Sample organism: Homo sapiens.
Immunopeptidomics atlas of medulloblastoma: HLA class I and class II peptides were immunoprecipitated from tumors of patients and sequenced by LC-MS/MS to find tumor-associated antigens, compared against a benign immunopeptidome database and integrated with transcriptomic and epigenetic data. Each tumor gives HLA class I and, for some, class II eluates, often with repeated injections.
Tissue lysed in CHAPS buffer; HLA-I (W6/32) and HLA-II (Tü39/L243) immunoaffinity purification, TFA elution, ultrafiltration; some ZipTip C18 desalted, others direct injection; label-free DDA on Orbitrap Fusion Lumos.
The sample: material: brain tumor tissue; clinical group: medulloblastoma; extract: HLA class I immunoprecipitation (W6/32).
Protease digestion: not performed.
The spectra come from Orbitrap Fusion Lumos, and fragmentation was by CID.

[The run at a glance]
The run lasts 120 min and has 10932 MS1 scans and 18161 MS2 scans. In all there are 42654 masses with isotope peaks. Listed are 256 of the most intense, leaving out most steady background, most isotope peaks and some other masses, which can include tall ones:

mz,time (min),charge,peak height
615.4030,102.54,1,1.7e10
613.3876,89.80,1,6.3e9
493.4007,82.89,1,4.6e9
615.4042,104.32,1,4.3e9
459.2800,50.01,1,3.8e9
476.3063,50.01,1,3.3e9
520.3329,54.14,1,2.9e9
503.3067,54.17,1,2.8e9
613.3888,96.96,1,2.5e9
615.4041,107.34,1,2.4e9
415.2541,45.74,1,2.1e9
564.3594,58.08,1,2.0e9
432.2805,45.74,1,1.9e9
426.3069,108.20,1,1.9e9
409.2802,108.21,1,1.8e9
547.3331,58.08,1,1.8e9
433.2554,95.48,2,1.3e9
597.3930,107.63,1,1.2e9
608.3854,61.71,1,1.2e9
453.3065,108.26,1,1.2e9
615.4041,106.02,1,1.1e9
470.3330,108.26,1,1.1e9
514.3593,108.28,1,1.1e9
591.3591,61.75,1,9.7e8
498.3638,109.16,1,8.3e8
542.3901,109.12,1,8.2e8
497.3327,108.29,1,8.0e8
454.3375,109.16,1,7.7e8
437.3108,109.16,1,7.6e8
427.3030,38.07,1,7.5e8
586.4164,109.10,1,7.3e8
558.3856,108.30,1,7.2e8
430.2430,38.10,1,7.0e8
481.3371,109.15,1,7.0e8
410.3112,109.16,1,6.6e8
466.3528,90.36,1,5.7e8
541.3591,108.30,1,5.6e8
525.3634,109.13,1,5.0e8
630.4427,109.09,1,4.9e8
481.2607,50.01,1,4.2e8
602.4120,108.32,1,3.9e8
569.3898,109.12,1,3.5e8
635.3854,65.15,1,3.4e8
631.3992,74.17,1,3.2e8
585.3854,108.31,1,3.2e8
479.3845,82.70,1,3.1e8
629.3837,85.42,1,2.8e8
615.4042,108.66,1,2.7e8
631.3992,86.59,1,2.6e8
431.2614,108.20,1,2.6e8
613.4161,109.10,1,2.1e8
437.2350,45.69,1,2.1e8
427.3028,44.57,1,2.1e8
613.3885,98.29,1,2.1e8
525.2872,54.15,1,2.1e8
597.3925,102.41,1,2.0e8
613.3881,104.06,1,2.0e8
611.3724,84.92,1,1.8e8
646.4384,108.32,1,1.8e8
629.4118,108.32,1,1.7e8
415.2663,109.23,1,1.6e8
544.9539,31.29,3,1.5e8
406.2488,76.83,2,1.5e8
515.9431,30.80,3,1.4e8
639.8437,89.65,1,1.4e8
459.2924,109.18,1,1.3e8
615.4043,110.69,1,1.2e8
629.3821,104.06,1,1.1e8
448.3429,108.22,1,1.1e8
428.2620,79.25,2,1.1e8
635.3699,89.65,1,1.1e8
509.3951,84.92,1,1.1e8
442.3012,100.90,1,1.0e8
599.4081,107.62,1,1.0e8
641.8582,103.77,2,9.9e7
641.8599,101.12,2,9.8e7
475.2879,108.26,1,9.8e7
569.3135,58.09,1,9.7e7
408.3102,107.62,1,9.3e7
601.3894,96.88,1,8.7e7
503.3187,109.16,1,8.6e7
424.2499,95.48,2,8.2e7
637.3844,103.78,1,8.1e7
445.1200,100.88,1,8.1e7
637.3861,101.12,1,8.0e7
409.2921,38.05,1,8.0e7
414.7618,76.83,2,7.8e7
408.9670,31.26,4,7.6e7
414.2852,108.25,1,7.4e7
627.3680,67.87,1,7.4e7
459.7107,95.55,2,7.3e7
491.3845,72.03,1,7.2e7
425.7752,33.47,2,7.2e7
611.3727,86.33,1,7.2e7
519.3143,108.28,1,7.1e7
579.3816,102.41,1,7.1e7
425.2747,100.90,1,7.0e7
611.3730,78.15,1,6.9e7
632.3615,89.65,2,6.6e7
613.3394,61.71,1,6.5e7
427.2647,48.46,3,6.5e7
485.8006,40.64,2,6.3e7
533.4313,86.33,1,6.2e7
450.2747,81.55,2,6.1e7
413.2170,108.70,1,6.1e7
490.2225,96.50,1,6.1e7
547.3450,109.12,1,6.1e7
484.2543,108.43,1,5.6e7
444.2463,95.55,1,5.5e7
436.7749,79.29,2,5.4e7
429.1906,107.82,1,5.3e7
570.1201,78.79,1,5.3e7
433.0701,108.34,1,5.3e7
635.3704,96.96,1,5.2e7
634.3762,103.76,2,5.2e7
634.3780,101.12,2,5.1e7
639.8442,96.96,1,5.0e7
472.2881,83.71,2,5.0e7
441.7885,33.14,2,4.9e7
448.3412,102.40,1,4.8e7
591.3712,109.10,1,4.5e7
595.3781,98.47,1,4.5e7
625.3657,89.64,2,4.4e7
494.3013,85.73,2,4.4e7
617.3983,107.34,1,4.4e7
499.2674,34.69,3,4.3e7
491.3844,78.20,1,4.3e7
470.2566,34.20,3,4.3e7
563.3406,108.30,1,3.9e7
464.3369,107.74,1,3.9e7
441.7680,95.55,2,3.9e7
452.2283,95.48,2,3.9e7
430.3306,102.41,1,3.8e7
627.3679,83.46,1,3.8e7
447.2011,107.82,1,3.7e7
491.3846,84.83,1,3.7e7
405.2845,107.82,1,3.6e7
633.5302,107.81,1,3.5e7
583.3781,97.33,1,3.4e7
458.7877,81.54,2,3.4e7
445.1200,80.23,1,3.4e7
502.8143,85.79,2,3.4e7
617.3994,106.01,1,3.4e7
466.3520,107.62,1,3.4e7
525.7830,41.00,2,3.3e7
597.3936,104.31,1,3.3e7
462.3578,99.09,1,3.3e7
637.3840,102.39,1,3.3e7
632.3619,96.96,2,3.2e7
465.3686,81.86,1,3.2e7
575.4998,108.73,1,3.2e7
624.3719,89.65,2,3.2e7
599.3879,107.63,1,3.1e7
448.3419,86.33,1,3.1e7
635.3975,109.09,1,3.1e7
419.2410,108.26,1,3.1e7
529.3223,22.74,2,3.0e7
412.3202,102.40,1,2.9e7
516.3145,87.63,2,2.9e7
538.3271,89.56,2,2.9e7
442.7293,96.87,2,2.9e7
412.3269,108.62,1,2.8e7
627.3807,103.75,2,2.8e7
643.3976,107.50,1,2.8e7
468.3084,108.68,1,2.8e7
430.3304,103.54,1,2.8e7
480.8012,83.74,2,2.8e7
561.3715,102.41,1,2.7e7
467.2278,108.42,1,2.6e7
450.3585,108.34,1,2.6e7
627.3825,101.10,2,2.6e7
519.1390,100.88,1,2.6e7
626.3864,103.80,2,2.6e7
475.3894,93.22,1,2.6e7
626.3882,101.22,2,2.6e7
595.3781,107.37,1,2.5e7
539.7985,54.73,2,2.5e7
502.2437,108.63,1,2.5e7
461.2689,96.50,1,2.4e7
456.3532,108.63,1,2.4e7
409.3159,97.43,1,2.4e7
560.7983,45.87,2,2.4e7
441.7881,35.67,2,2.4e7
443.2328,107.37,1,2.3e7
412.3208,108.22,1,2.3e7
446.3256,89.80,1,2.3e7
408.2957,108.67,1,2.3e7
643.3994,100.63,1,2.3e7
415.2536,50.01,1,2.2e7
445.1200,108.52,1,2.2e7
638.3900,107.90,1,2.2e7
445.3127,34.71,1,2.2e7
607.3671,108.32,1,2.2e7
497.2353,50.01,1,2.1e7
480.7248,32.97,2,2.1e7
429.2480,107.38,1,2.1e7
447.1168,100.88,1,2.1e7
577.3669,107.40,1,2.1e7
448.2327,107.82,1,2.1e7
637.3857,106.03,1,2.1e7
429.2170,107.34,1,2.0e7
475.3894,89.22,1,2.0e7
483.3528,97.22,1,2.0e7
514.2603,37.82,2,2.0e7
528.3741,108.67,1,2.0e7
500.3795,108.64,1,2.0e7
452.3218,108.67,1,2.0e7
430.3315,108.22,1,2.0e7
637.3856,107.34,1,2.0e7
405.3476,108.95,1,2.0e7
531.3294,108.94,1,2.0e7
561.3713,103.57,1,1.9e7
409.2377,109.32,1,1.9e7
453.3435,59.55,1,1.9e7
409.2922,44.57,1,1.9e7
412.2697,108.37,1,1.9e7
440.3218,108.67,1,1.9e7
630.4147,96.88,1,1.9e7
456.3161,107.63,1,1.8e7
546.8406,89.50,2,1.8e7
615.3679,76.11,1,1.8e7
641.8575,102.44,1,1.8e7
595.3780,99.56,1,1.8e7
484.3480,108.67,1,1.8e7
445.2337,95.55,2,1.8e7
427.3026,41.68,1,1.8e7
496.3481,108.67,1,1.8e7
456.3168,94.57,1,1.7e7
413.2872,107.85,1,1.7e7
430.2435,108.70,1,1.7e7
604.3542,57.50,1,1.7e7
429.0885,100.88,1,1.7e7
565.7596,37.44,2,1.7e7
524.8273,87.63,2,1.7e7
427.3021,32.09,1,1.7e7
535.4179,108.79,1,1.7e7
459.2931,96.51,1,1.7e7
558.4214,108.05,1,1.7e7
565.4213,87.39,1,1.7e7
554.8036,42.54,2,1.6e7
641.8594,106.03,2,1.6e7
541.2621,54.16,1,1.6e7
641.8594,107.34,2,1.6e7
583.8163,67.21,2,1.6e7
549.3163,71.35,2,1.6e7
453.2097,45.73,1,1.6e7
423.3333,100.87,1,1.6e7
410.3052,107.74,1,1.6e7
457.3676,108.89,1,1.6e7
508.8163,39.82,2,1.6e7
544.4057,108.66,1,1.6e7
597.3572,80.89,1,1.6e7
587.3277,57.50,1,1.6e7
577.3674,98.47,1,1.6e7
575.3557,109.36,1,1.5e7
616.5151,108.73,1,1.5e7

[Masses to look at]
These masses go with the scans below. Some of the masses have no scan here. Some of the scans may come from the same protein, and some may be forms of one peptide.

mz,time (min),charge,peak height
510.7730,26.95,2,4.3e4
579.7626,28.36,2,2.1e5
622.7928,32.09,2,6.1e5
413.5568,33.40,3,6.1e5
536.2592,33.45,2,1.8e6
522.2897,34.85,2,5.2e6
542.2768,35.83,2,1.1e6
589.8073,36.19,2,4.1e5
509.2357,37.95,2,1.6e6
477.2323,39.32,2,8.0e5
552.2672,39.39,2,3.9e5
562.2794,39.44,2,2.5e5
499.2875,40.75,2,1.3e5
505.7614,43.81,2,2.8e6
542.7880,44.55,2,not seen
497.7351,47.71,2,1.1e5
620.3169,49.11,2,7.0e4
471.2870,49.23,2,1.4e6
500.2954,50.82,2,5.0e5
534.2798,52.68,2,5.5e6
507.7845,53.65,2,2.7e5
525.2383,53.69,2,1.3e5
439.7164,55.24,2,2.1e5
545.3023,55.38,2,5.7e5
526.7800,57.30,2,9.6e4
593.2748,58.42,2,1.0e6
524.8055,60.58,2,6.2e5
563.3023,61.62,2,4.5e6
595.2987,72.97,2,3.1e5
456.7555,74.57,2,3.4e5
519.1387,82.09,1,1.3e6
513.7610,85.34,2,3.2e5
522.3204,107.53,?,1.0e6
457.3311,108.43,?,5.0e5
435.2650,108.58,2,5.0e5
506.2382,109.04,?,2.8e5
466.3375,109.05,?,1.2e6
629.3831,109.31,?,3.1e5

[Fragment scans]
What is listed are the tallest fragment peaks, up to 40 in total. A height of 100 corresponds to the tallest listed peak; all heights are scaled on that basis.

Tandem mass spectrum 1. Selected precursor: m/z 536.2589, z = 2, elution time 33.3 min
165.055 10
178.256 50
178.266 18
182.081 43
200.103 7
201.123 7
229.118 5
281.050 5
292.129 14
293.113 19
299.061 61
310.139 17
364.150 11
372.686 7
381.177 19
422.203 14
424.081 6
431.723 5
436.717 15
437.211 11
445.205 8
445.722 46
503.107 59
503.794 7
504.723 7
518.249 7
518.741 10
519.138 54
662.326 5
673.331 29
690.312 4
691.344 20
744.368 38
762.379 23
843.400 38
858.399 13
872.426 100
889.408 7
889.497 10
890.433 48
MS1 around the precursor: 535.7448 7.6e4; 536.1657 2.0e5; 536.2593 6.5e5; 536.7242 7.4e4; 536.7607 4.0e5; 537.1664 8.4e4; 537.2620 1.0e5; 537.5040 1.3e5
Putative peptide: EVPHEVAQY - 0.99
Protein: Ras association domain-containing protein 4 (RASSF4, Q9H2L5)
Ion assignments:
- 182.081: y1
- 200.103: internal AQ
- 201.123: a2
- 229.118: b2
- 292.129: y2-18
- 293.113: y2-17
- 310.139: y2
- 364.150: y3-17
- 372.686: b7-18^2
- 381.177: y3
- 422.203: y7^2
- 436.717: b8-18^2
- 437.211: b8-17^2
- 445.722: b8^2
- 662.326: internal PHEVAQ
- 673.331: b6-18
- 691.344: b6
- 744.368: b7-18
- 762.379: b7
- 843.400: y7
- 872.426: b8-18
- 890.433: b8

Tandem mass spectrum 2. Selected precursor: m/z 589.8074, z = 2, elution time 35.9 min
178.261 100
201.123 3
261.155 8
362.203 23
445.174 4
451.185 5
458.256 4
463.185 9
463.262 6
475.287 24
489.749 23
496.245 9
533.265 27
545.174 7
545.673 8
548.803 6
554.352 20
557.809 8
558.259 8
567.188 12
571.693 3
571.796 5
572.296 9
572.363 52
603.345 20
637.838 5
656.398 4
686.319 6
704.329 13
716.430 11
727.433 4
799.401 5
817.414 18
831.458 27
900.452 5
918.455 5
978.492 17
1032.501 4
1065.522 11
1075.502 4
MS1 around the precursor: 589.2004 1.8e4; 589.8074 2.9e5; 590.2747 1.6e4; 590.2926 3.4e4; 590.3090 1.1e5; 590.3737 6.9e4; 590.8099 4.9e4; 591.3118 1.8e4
Putative peptide: ISM[Oxidation]DLQLTNK - 0.99
Protein: AP-1 complex subunit beta-1 (AP1B1, Q10567)
Ion assignments:
- 201.123: b2
- 261.155: y2
- 362.203: y3
- 445.174: b4-18
- 458.256: y4-17
- 463.185: b4
- 475.287: y4
- 489.749: y8^2
- 533.265: y9^2
- 557.809: parent-64^2
- 558.259: b5-18
- 603.345: y5
- 686.319: b6-18
- 704.329: b6
- 716.430: y6
- 799.401: b7-18
- 817.414: b7
- 831.458: y7
- 900.452: b8-18
- 918.455: b8
- 978.492: y8
- 1032.501: b9
- 1065.522: y9

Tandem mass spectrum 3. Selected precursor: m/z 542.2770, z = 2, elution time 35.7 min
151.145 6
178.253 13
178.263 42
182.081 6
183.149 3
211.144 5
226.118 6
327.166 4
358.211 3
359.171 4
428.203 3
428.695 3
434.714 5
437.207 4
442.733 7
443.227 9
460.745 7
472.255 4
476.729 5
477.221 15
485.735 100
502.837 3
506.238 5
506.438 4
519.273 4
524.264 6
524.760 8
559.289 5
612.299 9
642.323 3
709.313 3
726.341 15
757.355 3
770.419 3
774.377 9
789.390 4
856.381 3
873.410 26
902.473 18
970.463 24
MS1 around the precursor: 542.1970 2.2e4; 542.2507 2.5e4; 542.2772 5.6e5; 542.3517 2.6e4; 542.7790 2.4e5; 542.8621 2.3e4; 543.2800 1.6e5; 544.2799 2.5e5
Putative peptide: IPFNSTNKY - 0.99
Protein: Sodium/potassium-transporting ATPase subunit alpha-1 (ATP1A1, P05023) (or a close relative)
Ion assignments:
- 182.081: y1
- 183.149: a2
- 211.144: b2
- 358.211: b3
- 359.171: internal PFN
- 428.203: y7-18^2
- 428.695: y7-17^2
- 437.207: y7^2
- 442.733: b8-18^2
- 443.227: b8-17^2
- 472.255: b4
- 476.729: y8-18^2
- 477.221: y8-17^2
- 485.735: y8^2
- 559.289: b5
- 612.299: y5
- 642.323: b6-18
- 709.313: y6-17
- 726.341: y6
- 757.355: b7-17
- 774.377: b7
- 856.381: y7-17
- 873.410: y7
- 902.473: b8
- 970.463: y8

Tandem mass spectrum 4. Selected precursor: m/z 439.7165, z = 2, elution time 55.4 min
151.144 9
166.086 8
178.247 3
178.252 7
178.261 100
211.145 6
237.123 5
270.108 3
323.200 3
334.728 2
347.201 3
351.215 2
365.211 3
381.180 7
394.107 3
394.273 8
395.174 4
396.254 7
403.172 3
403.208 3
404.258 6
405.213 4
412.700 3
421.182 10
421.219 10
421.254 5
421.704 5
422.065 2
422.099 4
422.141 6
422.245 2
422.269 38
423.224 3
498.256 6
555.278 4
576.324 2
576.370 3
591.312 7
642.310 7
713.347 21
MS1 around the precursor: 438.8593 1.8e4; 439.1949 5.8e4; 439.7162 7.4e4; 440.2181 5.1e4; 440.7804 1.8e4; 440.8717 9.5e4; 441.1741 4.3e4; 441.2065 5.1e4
Putative peptide: EASPLGSAF - 0.99
Protein: Tyrosine-protein kinase receptor Tie-1 (TIE1, P35590)
Ion assignments:
- 166.086: y1
- 237.123: y2
- 270.108: b3-18
- 381.180: y4
- 498.256: b5
- 555.278: b6
- 591.312: y6
- 642.310: b7
- 713.347: b8

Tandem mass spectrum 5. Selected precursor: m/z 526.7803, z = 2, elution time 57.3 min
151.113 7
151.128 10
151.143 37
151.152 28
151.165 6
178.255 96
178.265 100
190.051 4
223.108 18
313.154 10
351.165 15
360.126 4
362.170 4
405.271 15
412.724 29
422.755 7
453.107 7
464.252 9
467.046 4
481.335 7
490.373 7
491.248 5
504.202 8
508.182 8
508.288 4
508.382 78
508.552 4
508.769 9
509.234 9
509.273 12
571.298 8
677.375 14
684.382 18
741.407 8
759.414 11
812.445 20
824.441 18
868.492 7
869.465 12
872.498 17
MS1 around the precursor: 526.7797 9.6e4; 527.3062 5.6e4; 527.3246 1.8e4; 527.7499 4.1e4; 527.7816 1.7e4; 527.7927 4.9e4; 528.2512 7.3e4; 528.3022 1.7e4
Putative peptide: EVFGRIGAGF - 0.99
Protein: Monocarboxylate transporter 7 (SLC16A6, O15403)
Ion assignments:
- 223.108: y2
- 351.165: y4
- 412.724: y8^2
- 464.252: y5
- 571.298: b5-18
- 677.375: y7
- 684.382: b6-18
- 741.407: b7-18
- 759.414: b7
- 812.445: b8-18
- 824.441: y8
- 869.465: b9-18

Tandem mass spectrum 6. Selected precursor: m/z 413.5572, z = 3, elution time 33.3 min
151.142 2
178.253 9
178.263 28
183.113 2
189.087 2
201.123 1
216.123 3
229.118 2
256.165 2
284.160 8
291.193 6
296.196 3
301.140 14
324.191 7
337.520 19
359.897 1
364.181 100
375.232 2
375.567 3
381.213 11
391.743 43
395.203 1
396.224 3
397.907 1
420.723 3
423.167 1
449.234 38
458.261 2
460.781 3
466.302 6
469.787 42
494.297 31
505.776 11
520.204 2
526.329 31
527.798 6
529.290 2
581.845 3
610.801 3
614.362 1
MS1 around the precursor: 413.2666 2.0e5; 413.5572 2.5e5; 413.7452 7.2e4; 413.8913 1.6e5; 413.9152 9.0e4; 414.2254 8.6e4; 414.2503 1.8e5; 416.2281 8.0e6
Putative peptide: EVIGLKGM[Oxidation]GRY - 0.99
Protein: BAI1-associated protein 3 (BAIAP3, O94812)
Ion assignments:
- 201.123: a2
- 229.118: b2
- 324.191: b3-18
- 337.520: y9^3
- 364.181: y6^2
- 381.213: b4-18
- 395.203: y3
- 420.723: y7^2
- 449.234: y8^2
- 494.297: b5-18
- 505.776: y9^2
- 529.290: b10^2

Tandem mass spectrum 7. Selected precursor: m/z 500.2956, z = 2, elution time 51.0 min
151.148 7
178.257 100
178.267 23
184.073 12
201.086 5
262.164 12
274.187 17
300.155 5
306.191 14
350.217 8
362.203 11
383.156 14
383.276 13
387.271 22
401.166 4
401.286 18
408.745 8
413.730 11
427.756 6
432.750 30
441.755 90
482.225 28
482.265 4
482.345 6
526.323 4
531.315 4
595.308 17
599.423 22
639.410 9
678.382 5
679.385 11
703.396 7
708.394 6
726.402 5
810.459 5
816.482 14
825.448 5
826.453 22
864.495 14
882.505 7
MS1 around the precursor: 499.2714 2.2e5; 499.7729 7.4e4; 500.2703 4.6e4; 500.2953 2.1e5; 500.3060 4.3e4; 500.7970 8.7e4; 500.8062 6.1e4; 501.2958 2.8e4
Putative peptide: EAAEVILRV - 0.99
Protein: T-complex protein 1 subunit beta (CCT2, P78371)
Ion assignments:
- 201.086: b2
- 274.187: y2
- 300.155: internal AEV
- 383.156: b4-18
- 383.276: internal ILR
- 387.271: y3
- 401.166: b4
- 432.750: b8-18^2
- 441.755: b8^2
- 482.225: b5-18
- 482.345: y4-18
- 595.308: b6-18
- 599.423: y5
- 708.394: b7-18
- 726.402: b7
- 864.495: b8-18
- 882.505: b8

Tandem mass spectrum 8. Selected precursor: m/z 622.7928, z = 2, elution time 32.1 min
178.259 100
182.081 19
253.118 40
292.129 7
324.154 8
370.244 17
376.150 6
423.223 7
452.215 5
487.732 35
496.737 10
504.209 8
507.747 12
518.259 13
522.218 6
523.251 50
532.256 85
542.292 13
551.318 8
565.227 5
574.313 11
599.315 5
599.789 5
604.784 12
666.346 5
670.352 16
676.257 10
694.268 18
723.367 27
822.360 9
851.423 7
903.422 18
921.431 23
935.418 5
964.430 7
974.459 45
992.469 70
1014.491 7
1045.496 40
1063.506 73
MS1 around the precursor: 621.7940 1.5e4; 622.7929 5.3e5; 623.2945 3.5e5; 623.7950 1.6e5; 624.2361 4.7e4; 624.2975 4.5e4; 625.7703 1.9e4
Putative peptide: ETYQGDKVAAY - 0.99
Protein: Basement membrane-specific heparan sulfate proteoglycan core protein (HSPG2, P98160)
Ion assignments:
- 182.081: y1
- 253.118: y2
- 292.129: internal YQ
- 324.154: y3
- 370.244: internal KVAA
- 376.150: b3-18
- 423.223: y4
- 452.215: b8-18^2
- 487.732: b9-18^2
- 496.737: b9^2
- 504.209: b4-18
- 507.747: y9^2
- 522.218: b4
- 523.251: b10-18^2
- 532.256: b10^2
- 551.318: y5
- 666.346: y6
- 676.257: b6-18
- 694.268: b6
- 723.367: y7
- 822.360: b7
- 851.423: y8
- 903.422: b8-18
- 921.431: b8
- 974.459: b9-18
- 992.469: b9
- 1014.491: y9
- 1045.496: b10-18
- 1063.506: b10

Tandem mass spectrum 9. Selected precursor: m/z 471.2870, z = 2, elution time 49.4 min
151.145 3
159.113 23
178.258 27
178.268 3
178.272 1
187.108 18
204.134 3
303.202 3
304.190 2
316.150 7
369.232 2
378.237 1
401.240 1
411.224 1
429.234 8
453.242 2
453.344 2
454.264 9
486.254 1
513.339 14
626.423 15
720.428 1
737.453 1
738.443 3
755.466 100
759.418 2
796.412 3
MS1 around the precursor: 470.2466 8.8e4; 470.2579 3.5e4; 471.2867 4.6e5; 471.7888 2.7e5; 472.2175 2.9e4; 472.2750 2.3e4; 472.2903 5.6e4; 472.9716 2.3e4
Putative peptide: SVELPIVGK - 0.99
Protein: Plasmanylethanolamine desaturase 1 (PEDS1, A5PLL7)
Ion assignments:
- 159.113: a2
- 187.108: b2
- 204.134: y2
- 303.202: y3
- 316.150: b3
- 369.232: y7-18^2
- 378.237: y7^2
- 401.240: a4
- 411.224: b4-18
- 429.234: b4
- 513.339: y5
- 626.423: y6
- 720.428: b7-18
- 737.453: y7-18
- 738.443: b7
- 755.466: y7

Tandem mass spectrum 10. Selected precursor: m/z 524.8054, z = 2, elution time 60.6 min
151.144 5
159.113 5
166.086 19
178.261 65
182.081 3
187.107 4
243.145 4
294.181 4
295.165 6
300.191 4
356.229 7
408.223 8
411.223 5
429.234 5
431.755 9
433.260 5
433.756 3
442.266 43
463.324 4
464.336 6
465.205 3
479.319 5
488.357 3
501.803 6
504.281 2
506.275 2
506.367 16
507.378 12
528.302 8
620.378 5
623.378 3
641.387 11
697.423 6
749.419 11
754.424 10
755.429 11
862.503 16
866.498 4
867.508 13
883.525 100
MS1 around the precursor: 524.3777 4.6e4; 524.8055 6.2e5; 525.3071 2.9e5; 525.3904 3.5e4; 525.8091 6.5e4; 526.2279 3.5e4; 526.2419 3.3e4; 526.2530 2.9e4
Putative peptide: SVIEVINKF - 0.99
Protein: Inactive phospholipase C-like protein 1 (PLCL1, Q15111)
Ion assignments:
- 159.113: a2
- 166.086: y1
- 187.107: b2
- 243.145: internal NK
- 294.181: y2
- 300.191: b3
- 356.229: internal INK
- 408.223: y3
- 411.223: b4-18
- 429.234: b4
- 431.755: y7^2
- 433.260: b8-18^2
- 433.756: b8-17^2
- 442.266: b8^2
- 504.281: y4-17
- 528.302: b5
- 620.378: y5
- 623.378: b6-18
- 641.387: b6
- 749.419: y6
- 755.429: b7
- 862.503: y7
- 866.498: b8-17
- 883.525: b8

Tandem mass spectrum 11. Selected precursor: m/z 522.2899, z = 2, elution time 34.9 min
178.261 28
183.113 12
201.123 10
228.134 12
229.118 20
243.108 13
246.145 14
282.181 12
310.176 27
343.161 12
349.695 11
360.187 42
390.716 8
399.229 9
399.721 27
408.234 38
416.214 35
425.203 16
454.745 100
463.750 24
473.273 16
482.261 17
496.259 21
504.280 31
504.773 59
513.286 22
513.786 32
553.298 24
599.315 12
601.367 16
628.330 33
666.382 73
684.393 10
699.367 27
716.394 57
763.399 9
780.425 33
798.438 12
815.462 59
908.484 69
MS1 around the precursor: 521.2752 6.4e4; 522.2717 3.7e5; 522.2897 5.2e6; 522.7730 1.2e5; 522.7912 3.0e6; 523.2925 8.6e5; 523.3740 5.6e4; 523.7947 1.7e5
Putative peptide: EVVDKINQV - 0.99
Protein: Nesprin-2 (SYNE2, Q8WXH0)
Ion assignments:
- 201.123: a2
- 228.134: y2-18
- 229.118: b2
- 243.108: internal NQ
- 246.145: y2
- 310.176: b3-18
- 343.161: y3-17
- 349.695: y6-18^2
- 360.187: y3
- 390.716: b7-18^2
- 399.229: y7-18^2
- 399.721: b7^2
- 408.234: y7^2
- 425.203: b4-18
- 454.745: b8-18^2
- 463.750: b8^2
- 473.273: y4
- 513.286: parent-18^2
- 553.298: b5-18
- 601.367: y5
- 666.382: b6-18
- 684.393: b6
- 699.367: y6-17
- 716.394: y6
- 780.425: b7-18
- 798.438: b7
- 815.462: y7
- 908.484: b8-18

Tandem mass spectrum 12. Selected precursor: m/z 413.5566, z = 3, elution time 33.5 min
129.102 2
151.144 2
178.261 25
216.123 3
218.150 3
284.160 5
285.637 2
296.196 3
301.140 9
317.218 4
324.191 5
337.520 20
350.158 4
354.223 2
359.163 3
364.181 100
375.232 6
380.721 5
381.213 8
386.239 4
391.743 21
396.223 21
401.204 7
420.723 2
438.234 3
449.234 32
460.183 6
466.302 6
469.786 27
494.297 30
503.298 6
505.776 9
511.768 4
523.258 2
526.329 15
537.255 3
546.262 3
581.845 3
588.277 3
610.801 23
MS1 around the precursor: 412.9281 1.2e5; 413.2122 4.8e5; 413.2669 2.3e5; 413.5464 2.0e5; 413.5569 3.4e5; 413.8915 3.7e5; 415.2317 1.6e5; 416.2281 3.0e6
The same precursor as scan 6 and at about the same time. Recurring here: scan 6's y6^2, y7^2, y8^2, y9^2 and y9^3.
Putative peptide: EVIGLKGM[Oxidation]GRY - 0.90
Protein: BAI1-associated protein 3 (BAIAP3, O94812)
Ion assignments:
- 324.191: b3-18
- 337.520: y9^3
- 364.181: y6^2
- 381.213: b4-18
- 420.723: y7^2
- 449.234: y8^2
- 494.297: b5-18
- 505.776: y9^2

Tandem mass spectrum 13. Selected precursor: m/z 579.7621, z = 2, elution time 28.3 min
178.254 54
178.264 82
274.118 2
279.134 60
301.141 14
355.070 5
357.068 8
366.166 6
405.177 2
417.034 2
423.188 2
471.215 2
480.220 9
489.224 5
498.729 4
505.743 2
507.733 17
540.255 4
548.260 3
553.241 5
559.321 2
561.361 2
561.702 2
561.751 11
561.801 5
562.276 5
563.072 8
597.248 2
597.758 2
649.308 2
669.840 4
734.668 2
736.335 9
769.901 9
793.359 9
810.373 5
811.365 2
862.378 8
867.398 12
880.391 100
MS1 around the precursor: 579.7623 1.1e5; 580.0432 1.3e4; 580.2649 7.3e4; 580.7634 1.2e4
Putative peptide: GSFGGRSSGSPY - 0.99
Protein: Heterogeneous nuclear ribonucleoprotein A3 (HNRNPA3, P51991)
Ion assignments:
- 274.118: b3-18
- 279.134: y2
- 366.166: y3
- 405.177: y4-18
- 423.188: y4
- 480.220: b11-18^2
- 489.224: b11^2
- 498.729: y10-18^2
- 507.733: y10^2
- 562.276: b6
- 597.248: y6
- 649.308: b7
- 736.335: b8
- 793.359: b9
- 810.373: y8
- 862.378: b10-18
- 867.398: y9
- 880.391: b10

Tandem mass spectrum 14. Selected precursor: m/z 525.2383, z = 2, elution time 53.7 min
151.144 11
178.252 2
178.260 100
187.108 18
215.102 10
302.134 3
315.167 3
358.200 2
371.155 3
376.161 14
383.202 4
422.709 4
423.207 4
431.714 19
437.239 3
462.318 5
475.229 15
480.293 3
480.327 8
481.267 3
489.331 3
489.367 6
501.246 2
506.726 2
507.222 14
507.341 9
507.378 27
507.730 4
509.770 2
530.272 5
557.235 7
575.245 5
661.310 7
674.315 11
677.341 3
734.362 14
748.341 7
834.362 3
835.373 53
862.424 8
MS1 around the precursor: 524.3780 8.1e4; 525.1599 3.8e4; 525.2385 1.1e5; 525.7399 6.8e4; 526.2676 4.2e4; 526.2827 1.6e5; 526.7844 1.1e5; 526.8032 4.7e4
Putative peptide: DVSSWVGHY - 0.99
Protein: F-box only protein 17 (FBXO17, Q96EF6)
Ion assignments:
- 187.108: a2
- 215.102: b2
- 302.134: b3
- 371.155: b4-18
- 376.161: y3
- 475.229: y4
- 557.235: b5-18
- 575.245: b5
- 661.310: y5
- 674.315: b6
- 748.341: y6
- 835.373: y7
Likely interfering peptide: SVQGFFLNH/2 at m/z 524.76, with b3 315.167, y3 383.202, y4 530.272, y5 677.341, y6 734.362, y7 862.424

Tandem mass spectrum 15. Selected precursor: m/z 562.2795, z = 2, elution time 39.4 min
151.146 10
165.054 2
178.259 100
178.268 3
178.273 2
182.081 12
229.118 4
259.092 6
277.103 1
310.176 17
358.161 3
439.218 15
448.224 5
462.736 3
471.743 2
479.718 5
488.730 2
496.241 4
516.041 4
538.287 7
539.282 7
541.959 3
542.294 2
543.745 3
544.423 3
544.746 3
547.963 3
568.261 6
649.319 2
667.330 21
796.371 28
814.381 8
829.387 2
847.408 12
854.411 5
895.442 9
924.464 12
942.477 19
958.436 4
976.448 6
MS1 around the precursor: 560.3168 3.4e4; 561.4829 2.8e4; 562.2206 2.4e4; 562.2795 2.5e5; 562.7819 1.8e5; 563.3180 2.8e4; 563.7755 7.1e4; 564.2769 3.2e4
Putative peptide: EVVEEVEKY - 0.99
Protein: CWF19-like protein 1 (CWF19L1, Q69YN2)
Ion assignments:
- 182.081: y1
- 229.118: b2
- 259.092: internal EE
- 310.176: y2
- 358.161: internal VEE
- 439.218: y3
- 448.224: y7^2
- 462.736: b8-18^2
- 471.743: b8^2
- 538.287: y4
- 568.261: b5-18
- 649.319: y5-18
- 667.330: y5
- 796.371: y6
- 814.381: b7
- 895.442: y7
- 924.464: b8-18
- 942.477: b8

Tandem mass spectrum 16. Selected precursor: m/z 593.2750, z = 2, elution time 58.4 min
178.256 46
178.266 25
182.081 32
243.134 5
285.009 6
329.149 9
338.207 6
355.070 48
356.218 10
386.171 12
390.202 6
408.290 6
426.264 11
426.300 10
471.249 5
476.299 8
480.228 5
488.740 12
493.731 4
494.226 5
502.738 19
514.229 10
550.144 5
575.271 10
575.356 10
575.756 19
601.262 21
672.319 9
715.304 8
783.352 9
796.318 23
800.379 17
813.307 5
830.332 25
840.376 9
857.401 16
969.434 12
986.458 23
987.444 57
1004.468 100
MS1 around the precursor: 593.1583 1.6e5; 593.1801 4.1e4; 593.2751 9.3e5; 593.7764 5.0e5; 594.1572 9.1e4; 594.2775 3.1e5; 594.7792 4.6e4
Putative peptide: EIIDNSQGFY - 0.99
Protein: Phosphoserine aminotransferase (PSAT1, Q9Y617)
Ion assignments:
- 182.081: y1
- 243.134: b2
- 329.149: y2
- 338.207: b3-18
- 356.218: b3
- 386.171: y3
- 471.249: b4
- 514.229: y4
- 601.262: y5
- 672.319: b6
- 715.304: y6
- 783.352: b7-17
- 800.379: b7
- 813.307: y7-17
- 830.332: y7
- 840.376: b8-17
- 857.401: b8
- 986.458: b9-18
- 987.444: b9-17
- 1004.468: b9

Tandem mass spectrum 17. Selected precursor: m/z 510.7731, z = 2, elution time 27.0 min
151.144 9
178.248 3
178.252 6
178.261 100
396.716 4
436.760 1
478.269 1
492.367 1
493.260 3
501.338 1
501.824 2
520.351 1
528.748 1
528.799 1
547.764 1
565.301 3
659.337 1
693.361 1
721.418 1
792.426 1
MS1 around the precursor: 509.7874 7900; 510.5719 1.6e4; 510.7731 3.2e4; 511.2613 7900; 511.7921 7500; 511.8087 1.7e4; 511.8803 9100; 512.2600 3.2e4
Putative peptide: DIVQSAIM[Oxidation]K - 0.90
Protein: NBAS subunit of NRZ tethering complex (NBAS, A2RRP1)
Ion assignments:
- 396.716: y7^2
- 478.269: y4
- 565.301: y5
- 693.361: y6
- 792.426: y7

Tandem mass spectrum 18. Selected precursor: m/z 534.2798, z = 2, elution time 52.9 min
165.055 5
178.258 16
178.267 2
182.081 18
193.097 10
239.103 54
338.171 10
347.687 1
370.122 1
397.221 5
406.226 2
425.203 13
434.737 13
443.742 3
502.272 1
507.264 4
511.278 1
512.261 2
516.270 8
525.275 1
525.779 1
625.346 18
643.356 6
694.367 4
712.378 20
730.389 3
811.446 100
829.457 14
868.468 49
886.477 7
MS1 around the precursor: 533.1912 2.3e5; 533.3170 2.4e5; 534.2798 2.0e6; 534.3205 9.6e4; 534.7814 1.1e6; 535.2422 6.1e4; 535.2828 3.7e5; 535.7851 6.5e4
Putative peptide: EPRFISVGY - 0.99
Protein: HLA class I histocompatibility antigen, B alpha chain (HLA-B, P01889) (or a close relative)
Ion assignments:
- 182.081: y1
- 239.103: y2
- 338.171: y3
- 406.226: b7-18^2
- 425.203: y4
- 434.737: b8-18^2
- 443.742: b8^2
- 512.261: b4-18
- 525.275: parent-18^2
- 525.779: parent-18^2 isotope
- 625.346: b5-18
- 643.356: b5
- 712.378: b6-18
- 730.389: b6
- 811.446: b7-18
- 829.457: b7
- 868.468: b8-18
- 886.477: b8

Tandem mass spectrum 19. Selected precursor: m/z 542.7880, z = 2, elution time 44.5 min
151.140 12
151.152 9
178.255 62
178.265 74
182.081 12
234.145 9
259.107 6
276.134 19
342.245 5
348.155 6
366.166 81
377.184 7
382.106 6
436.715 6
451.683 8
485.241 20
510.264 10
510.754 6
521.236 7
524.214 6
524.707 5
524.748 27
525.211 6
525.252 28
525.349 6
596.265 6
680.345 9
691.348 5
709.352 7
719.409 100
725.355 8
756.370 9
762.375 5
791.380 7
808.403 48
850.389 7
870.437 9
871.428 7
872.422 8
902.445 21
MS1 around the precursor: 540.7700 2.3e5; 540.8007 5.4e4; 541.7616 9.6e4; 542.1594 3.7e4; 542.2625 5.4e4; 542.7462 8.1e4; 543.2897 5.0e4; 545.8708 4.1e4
Putative peptide: TLKNYVPSY - 0.90
Protein: Nuclear factor 1 B-type (NFIB, O00712)
Ion assignments:
- 182.081: y1
- 348.155: y3-18
- 366.166: y3
- 377.184: internal NYV
- 719.409: b6
- 870.437: y7

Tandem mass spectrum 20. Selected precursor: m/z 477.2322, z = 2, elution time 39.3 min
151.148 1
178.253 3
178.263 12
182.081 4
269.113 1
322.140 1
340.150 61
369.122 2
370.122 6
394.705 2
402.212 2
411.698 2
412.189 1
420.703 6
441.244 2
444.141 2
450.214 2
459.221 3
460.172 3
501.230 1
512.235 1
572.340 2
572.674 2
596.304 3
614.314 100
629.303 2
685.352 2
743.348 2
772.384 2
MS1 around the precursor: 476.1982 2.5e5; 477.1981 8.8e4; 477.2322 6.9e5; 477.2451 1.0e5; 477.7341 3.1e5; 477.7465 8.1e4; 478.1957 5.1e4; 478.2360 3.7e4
Putative peptide: ETAQAIASY - 0.80; or QSPTSIASY - 0.20
Protein: Alpha-1,3-mannosyl-glycoprotein 2-beta-N-acetylglucosaminyltransferase (MGAT1, P26572), if the peptide is right
Ion assignments (first sequence):
- 182.081: y1
- 269.113: y2
- 322.140: y3-18
- 340.150: y3
- 501.230: b5
- 596.304: b6-18
- 614.314: b6
- 685.352: b7
- 772.384: b8

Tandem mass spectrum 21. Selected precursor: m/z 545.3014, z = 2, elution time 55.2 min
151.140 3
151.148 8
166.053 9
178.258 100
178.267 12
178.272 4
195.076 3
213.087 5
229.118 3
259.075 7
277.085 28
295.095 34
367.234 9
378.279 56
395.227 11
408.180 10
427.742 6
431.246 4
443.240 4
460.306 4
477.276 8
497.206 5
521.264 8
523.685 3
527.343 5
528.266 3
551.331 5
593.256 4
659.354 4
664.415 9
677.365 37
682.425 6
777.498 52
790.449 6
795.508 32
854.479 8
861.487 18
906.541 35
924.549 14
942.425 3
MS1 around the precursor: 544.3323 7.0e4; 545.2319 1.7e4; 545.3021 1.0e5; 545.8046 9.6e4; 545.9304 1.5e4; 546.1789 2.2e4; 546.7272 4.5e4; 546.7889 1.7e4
Putative peptide: EVAIRLLEM[Oxidation] - 0.99
Protein: Kinase suppressor of Ras 1 (KSR1, Q8IVT5)
Ion assignments:
- 166.053: y1
- 229.118: b2
- 277.085: y2-18
- 295.095: y2
- 395.227: b4-18
- 408.180: y3
- 431.246: y7^2
- 521.264: y4
- 551.331: b5-18
- 659.354: y5-18
- 664.415: b6-18
- 677.365: y5
- 682.425: b6
- 777.498: b7-18
- 790.449: y6
- 795.508: b7
- 861.487: y7
- 906.541: b8-18
- 924.549: b8

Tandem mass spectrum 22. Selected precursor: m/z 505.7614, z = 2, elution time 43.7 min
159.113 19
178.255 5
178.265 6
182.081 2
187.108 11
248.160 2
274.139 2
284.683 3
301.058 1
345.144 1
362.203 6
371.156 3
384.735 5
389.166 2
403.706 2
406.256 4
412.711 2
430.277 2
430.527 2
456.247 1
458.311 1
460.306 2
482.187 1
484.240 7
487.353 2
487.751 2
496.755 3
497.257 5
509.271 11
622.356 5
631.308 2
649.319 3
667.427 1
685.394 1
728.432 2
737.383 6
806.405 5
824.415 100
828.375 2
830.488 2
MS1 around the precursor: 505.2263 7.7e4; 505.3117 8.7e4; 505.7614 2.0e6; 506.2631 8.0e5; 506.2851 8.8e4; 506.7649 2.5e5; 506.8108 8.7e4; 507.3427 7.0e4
Putative peptide: SVSDLFNTK - 0.99
Protein: Nesprin-2 (SYNE2, Q8WXH0)
Ion assignments:
- 159.113: a2
- 187.108: b2
- 248.160: y2
- 274.139: b3
- 362.203: y3
- 371.156: b4-18
- 389.166: b4
- 403.706: y7-18^2
- 412.711: y7^2
- 484.240: b5-18
- 496.755: parent-18^2
- 509.271: y4
- 622.356: y5
- 631.308: b6-18
- 649.319: b6
- 737.383: y6
- 806.405: y7-18
- 824.415: y7

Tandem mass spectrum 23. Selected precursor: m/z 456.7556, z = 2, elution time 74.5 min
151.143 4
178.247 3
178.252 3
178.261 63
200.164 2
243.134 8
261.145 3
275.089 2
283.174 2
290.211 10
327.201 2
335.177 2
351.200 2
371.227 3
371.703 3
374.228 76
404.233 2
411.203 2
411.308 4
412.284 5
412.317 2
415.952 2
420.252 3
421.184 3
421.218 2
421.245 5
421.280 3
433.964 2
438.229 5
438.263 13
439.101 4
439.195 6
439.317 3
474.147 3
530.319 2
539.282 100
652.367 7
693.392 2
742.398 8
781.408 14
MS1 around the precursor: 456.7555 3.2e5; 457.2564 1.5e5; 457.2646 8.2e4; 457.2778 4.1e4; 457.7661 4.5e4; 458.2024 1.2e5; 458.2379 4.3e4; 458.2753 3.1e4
Putative peptide: GIPDGVLEL - 0.99
Protein: Basement membrane-specific heparan sulfate proteoglycan core protein (HSPG2, P98160)
Ion assignments:
- 243.134: y2-18
- 261.145: y2
- 374.228: y3
- 530.319: y5
- 539.282: b6
- 652.367: b7
- 742.398: y7
- 781.408: b8

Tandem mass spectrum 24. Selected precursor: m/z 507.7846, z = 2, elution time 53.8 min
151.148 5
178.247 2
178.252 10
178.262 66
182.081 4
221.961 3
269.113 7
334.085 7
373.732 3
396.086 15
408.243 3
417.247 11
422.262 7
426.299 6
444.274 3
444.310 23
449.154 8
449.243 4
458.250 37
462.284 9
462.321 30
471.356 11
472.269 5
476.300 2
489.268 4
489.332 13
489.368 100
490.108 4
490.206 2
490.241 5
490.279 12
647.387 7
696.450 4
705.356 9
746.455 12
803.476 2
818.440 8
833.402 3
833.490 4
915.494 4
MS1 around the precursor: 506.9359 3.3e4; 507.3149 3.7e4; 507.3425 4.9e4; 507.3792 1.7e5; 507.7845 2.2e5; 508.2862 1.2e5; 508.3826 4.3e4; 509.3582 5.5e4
Putative peptide: LVPSVLHSY - 0.90
Protein: Testis-expressed protein 26 (TEX26, Q8N6G2)
Ion assignments:
- 182.081: y1
- 269.113: y2
- 373.732: b7^2
- 408.243: b8-18^2
- 417.247: b8^2
- 705.356: y6
- 746.455: b7
- 833.490: b8

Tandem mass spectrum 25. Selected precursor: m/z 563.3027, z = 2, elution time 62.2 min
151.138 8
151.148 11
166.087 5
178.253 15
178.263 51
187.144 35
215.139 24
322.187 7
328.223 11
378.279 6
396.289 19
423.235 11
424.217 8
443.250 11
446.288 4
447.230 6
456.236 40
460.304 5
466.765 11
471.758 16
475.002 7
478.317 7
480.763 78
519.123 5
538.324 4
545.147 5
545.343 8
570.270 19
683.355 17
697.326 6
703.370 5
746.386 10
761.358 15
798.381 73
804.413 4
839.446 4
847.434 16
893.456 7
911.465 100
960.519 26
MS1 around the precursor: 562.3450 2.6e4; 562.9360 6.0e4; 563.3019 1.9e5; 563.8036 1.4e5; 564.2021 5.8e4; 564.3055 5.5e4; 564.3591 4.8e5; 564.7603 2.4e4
Putative peptide: TLIDIM[Oxidation]TRF - 0.99
Protein: Hexokinase-1 (HK1, P19367)
Ion assignments:
- 166.087: y1
- 187.144: a2
- 215.139: b2
- 322.187: y2
- 328.223: b3
- 423.235: y3
- 443.250: b4
- 447.230: y7-18^2
- 456.236: y7^2
- 471.758: b8-18^2
- 480.763: b8^2
- 538.324: b5-18
- 570.270: y4
- 683.355: y5
- 703.370: b6
- 798.381: y6
- 804.413: b7
- 893.456: y7-18
- 911.465: y7
- 960.519: b8

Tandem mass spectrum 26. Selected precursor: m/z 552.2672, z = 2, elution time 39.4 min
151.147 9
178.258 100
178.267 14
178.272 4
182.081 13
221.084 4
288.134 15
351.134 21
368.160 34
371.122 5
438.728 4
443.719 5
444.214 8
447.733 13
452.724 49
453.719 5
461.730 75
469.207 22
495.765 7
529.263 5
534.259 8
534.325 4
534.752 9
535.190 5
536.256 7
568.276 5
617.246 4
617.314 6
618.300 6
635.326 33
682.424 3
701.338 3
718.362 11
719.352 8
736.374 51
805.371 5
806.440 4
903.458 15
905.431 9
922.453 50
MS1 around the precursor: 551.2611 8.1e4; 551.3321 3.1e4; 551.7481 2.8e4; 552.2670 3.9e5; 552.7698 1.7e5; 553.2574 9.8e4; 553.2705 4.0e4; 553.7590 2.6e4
Putative peptide: QAHAQVTWY - 0.99
Protein: Basement membrane-specific heparan sulfate proteoglycan core protein (HSPG2, P98160)
Ion assignments:
- 182.081: y1
- 288.134: internal TW
- 368.160: y2
- 461.730: b8^2
- 469.207: y3
- 536.256: b5
- 568.276: y4
- 617.314: b6-18
- 618.300: b6-17
- 635.326: b6
- 718.362: b7-18
- 719.352: b7-17
- 736.374: b7
- 905.431: b8-17
- 922.453: b8

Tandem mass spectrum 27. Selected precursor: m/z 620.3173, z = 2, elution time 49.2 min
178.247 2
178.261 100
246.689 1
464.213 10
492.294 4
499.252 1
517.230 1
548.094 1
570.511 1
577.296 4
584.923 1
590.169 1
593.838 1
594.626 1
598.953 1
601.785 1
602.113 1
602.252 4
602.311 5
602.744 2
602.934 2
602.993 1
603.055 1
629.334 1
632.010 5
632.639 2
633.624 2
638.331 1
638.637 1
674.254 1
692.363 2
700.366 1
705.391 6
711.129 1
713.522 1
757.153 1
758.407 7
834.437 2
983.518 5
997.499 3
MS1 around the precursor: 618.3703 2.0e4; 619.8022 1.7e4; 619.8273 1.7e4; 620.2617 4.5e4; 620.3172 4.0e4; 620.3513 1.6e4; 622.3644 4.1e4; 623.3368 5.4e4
Putative peptide: ELYEKLPQGY - 0.99
Protein: Tyrosine-protein kinase receptor Tie-1 (TIE1, P35590) (or a close relative)
Ion assignments:
- 464.213: y4
- 499.252: y8^2
- 517.230: b4-18
- 577.296: y5
- 705.391: y6
- 758.407: b6-18
- 834.437: y7
- 983.518: b8-18
- 997.499: y8

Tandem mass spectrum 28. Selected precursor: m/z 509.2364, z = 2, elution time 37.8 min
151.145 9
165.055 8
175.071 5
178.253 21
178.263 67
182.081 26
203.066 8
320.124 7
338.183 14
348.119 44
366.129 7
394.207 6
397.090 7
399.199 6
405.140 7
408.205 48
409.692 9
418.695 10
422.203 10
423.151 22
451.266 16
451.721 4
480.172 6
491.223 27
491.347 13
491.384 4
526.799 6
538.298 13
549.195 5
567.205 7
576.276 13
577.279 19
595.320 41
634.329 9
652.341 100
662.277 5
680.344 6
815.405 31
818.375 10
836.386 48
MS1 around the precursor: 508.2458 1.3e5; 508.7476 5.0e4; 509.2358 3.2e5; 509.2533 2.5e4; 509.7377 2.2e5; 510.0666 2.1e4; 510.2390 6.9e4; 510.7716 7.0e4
Putative peptide: DSYGGSLRY - 0.99
Protein: Basement membrane-specific heparan sulfate proteoglycan core protein (HSPG2, P98160)
Ion assignments:
- 175.071: a2
- 182.081: y1
- 203.066: b2
- 338.183: y2
- 348.119: b3-18
- 366.129: b3
- 399.199: y7-18^2
- 405.140: b4-18
- 408.205: y7^2
- 409.692: b8-18^2
- 418.695: b8^2
- 423.151: b4
- 451.266: y3
- 451.721: y8^2
- 480.172: b5
- 538.298: y4
- 549.195: b6-18
- 567.205: b6
- 595.320: y5
- 634.329: y6-18
- 652.341: y6
- 662.277: b7-18
- 815.405: y7
- 818.375: b8-18
- 836.386: b8

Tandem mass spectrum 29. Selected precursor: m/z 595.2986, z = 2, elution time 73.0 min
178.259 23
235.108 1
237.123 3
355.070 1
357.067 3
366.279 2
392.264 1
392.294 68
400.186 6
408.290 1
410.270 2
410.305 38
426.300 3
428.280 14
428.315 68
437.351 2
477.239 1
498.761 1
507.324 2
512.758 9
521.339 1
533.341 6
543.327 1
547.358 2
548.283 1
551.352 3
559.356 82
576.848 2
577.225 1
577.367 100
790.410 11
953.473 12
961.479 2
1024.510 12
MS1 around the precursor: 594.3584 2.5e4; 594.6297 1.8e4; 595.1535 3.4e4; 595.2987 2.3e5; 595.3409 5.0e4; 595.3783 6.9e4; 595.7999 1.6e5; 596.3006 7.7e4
Putative peptide: DIYRELYAF - 0.90
Protein: TAF6-like RNA polymerase II p300/CBP-associated factor-associated factor 65 kDa subunit 6L (TAF6L, Q9Y6J9)
Ion assignments:
- 237.123: y2
- 400.186: y3
- 477.239: b7^2
- 512.758: b8^2
- 548.283: b4
- 790.410: b6
- 953.473: b7
- 961.479: y7
- 1024.510: b8

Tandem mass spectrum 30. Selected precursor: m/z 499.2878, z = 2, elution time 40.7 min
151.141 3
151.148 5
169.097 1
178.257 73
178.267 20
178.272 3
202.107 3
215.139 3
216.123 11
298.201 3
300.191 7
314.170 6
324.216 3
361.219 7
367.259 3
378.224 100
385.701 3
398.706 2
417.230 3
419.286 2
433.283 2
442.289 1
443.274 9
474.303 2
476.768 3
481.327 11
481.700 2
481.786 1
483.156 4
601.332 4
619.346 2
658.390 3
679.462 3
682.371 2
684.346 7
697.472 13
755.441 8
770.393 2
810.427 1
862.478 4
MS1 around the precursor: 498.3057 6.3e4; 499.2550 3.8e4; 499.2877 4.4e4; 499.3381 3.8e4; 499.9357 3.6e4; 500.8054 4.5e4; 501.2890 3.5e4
Putative peptide: EIPPSISRV - 0.85
Protein: Bromodomain and WD repeat-containing protein 1 (BRWD1, Q9NSI6)
Ion assignments:
- 215.139: a2
- 361.219: y3
- 378.224: y7^2
- 474.303: y4
- 619.346: b6-18
- 658.390: y6
- 755.441: y7
- 862.478: b8-18

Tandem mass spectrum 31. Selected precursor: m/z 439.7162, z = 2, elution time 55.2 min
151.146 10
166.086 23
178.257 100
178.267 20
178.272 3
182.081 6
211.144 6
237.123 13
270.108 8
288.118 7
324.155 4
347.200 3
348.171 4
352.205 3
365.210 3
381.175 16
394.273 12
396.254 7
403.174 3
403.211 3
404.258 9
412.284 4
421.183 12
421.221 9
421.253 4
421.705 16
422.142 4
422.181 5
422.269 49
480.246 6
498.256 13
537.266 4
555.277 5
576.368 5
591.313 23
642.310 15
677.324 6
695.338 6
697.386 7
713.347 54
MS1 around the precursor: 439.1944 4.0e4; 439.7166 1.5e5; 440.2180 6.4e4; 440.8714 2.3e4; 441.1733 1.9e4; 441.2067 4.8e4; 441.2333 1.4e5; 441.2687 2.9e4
Same precursor as scan 4 and at about the same time. The peaks in common include scan 4's b5, b6, b7, b8, y1, y2, y4 and y6.
Putative peptide: EASPLGSAF - 0.99
Protein: Tyrosine-protein kinase receptor Tie-1 (TIE1, P35590)
Ion assignments:
- 166.086: y1
- 237.123: y2
- 270.108: b3-18
- 288.118: b3
- 324.155: y3
- 381.175: y4
- 480.246: b5-18
- 498.256: b5
- 537.266: b6-18
- 555.277: b6
- 591.313: y6
- 642.310: b7
- 695.338: b8-18
- 713.347: b8

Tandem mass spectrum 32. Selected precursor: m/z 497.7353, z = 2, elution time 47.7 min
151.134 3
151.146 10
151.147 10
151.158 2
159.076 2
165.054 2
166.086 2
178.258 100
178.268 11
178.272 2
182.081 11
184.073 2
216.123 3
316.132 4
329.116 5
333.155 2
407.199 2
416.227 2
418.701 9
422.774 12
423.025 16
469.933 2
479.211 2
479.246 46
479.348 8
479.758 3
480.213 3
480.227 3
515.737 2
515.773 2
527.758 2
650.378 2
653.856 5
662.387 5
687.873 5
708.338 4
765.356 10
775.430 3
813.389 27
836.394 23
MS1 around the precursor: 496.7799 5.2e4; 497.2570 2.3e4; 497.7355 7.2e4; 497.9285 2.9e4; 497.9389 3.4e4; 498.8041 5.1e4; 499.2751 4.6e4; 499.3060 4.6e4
Putative peptide: SAAGFHLEY - 0.99
Protein: CUB and sushi domain-containing protein 2 (CSMD2, Q7Z408) (or a close relative)
Ion assignments:
- 159.076: b2
- 182.081: y1
- 407.199: b8^2
- 418.701: y7^2
- 708.338: y5
- 765.356: y6
- 813.389: b8
- 836.394: y7

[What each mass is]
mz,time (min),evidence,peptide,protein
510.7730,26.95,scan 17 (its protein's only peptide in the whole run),DIVQSAIM[Oxidation]K,NBAS (rests on one peptide)
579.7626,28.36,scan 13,GSFGGRSSGSPY,HNRNPA3
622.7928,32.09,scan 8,ETYQGDKVAAY,HSPG2
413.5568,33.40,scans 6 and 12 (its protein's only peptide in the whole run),EVIGLKGM[Oxidation]GRY,BAIAP3 (rests on one peptide)
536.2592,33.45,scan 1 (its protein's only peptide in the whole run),EVPHEVAQY,RASSF4 (rests on one peptide)
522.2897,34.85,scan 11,EVVDKINQV,SYNE2
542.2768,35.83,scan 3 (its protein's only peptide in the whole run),IPFNSTNKY,ATP1A1 (or a close relative) (rests on one peptide)
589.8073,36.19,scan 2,ISM[Oxidation]DLQLTNK,AP1B1
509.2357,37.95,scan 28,DSYGGSLRY,HSPG2
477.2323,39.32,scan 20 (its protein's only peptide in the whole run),ETAQAIASY (uncertain),"MGAT1, if the peptide is right (rests on one peptide)"
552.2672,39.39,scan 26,QAHAQVTWY,HSPG2
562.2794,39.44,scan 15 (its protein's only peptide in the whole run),EVVEEVEKY,CWF19L1 (rests on one peptide)
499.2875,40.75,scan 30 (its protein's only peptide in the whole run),EIPPSISRV,BRWD1 (rests on one peptide)
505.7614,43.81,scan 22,SVSDLFNTK,SYNE2
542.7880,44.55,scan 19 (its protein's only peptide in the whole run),TLKNYVPSY,NFIB (rests on one peptide)
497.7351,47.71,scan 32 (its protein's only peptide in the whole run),SAAGFHLEY,CSMD2 (or a close relative) (rests on one peptide)
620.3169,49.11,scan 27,ELYEKLPQGY,TIE1 (or a close relative)
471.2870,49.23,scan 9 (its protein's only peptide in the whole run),SVELPIVGK,PEDS1 (rests on one peptide)
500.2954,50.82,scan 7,EAAEVILRV,CCT2
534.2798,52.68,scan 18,EPRFISVGY,HLA-B (or a close relative)
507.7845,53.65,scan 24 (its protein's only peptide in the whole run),LVPSVLHSY,TEX26 (rests on one peptide)
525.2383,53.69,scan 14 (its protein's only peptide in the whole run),DVSSWVGHY,FBXO17 (rests on one peptide)
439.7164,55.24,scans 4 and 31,EASPLGSAF,TIE1
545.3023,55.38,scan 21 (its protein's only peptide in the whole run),EVAIRLLEM[Oxidation],KSR1 (rests on one peptide)
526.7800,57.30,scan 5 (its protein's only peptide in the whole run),EVFGRIGAGF,SLC16A6 (rests on one peptide)
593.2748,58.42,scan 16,EIIDNSQGFY,PSAT1
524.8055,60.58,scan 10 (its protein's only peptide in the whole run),SVIEVINKF,PLCL1 (rests on one peptide)
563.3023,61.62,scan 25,TLIDIM[Oxidation]TRF,HK1
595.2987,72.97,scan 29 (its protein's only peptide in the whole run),DIYRELYAF,TAF6L (rests on one peptide)
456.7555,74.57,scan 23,GIPDGVLEL,HSPG2
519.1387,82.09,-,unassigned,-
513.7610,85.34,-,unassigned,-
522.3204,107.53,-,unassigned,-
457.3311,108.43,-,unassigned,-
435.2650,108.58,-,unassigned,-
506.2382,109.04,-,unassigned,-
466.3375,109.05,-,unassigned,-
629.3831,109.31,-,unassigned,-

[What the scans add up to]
- Scans 4, 27 and 31: 2 peptides of Tyrosine-protein kinase receptor Tie-1 (TIE1, P35590). These scans cover residues 199-207 and 1061-1070 of its 1138 residues. 1 of the peptides could also come from a close relative.
- Scans 8, 23, 26 and 28: 4 peptides of Basement membrane-specific heparan sulfate proteoglycan core protein (HSPG2, P98160). These scans cover residues 490-498, 608-616, 1401-1411 and 2271-2279 of its 4391 residues.
- Scans 11 and 22: 2 peptides of Nesprin-2 (SYNE2, Q8WXH0). These scans cover residues 1589-1597 and 1820-1828 of its 6885 residues.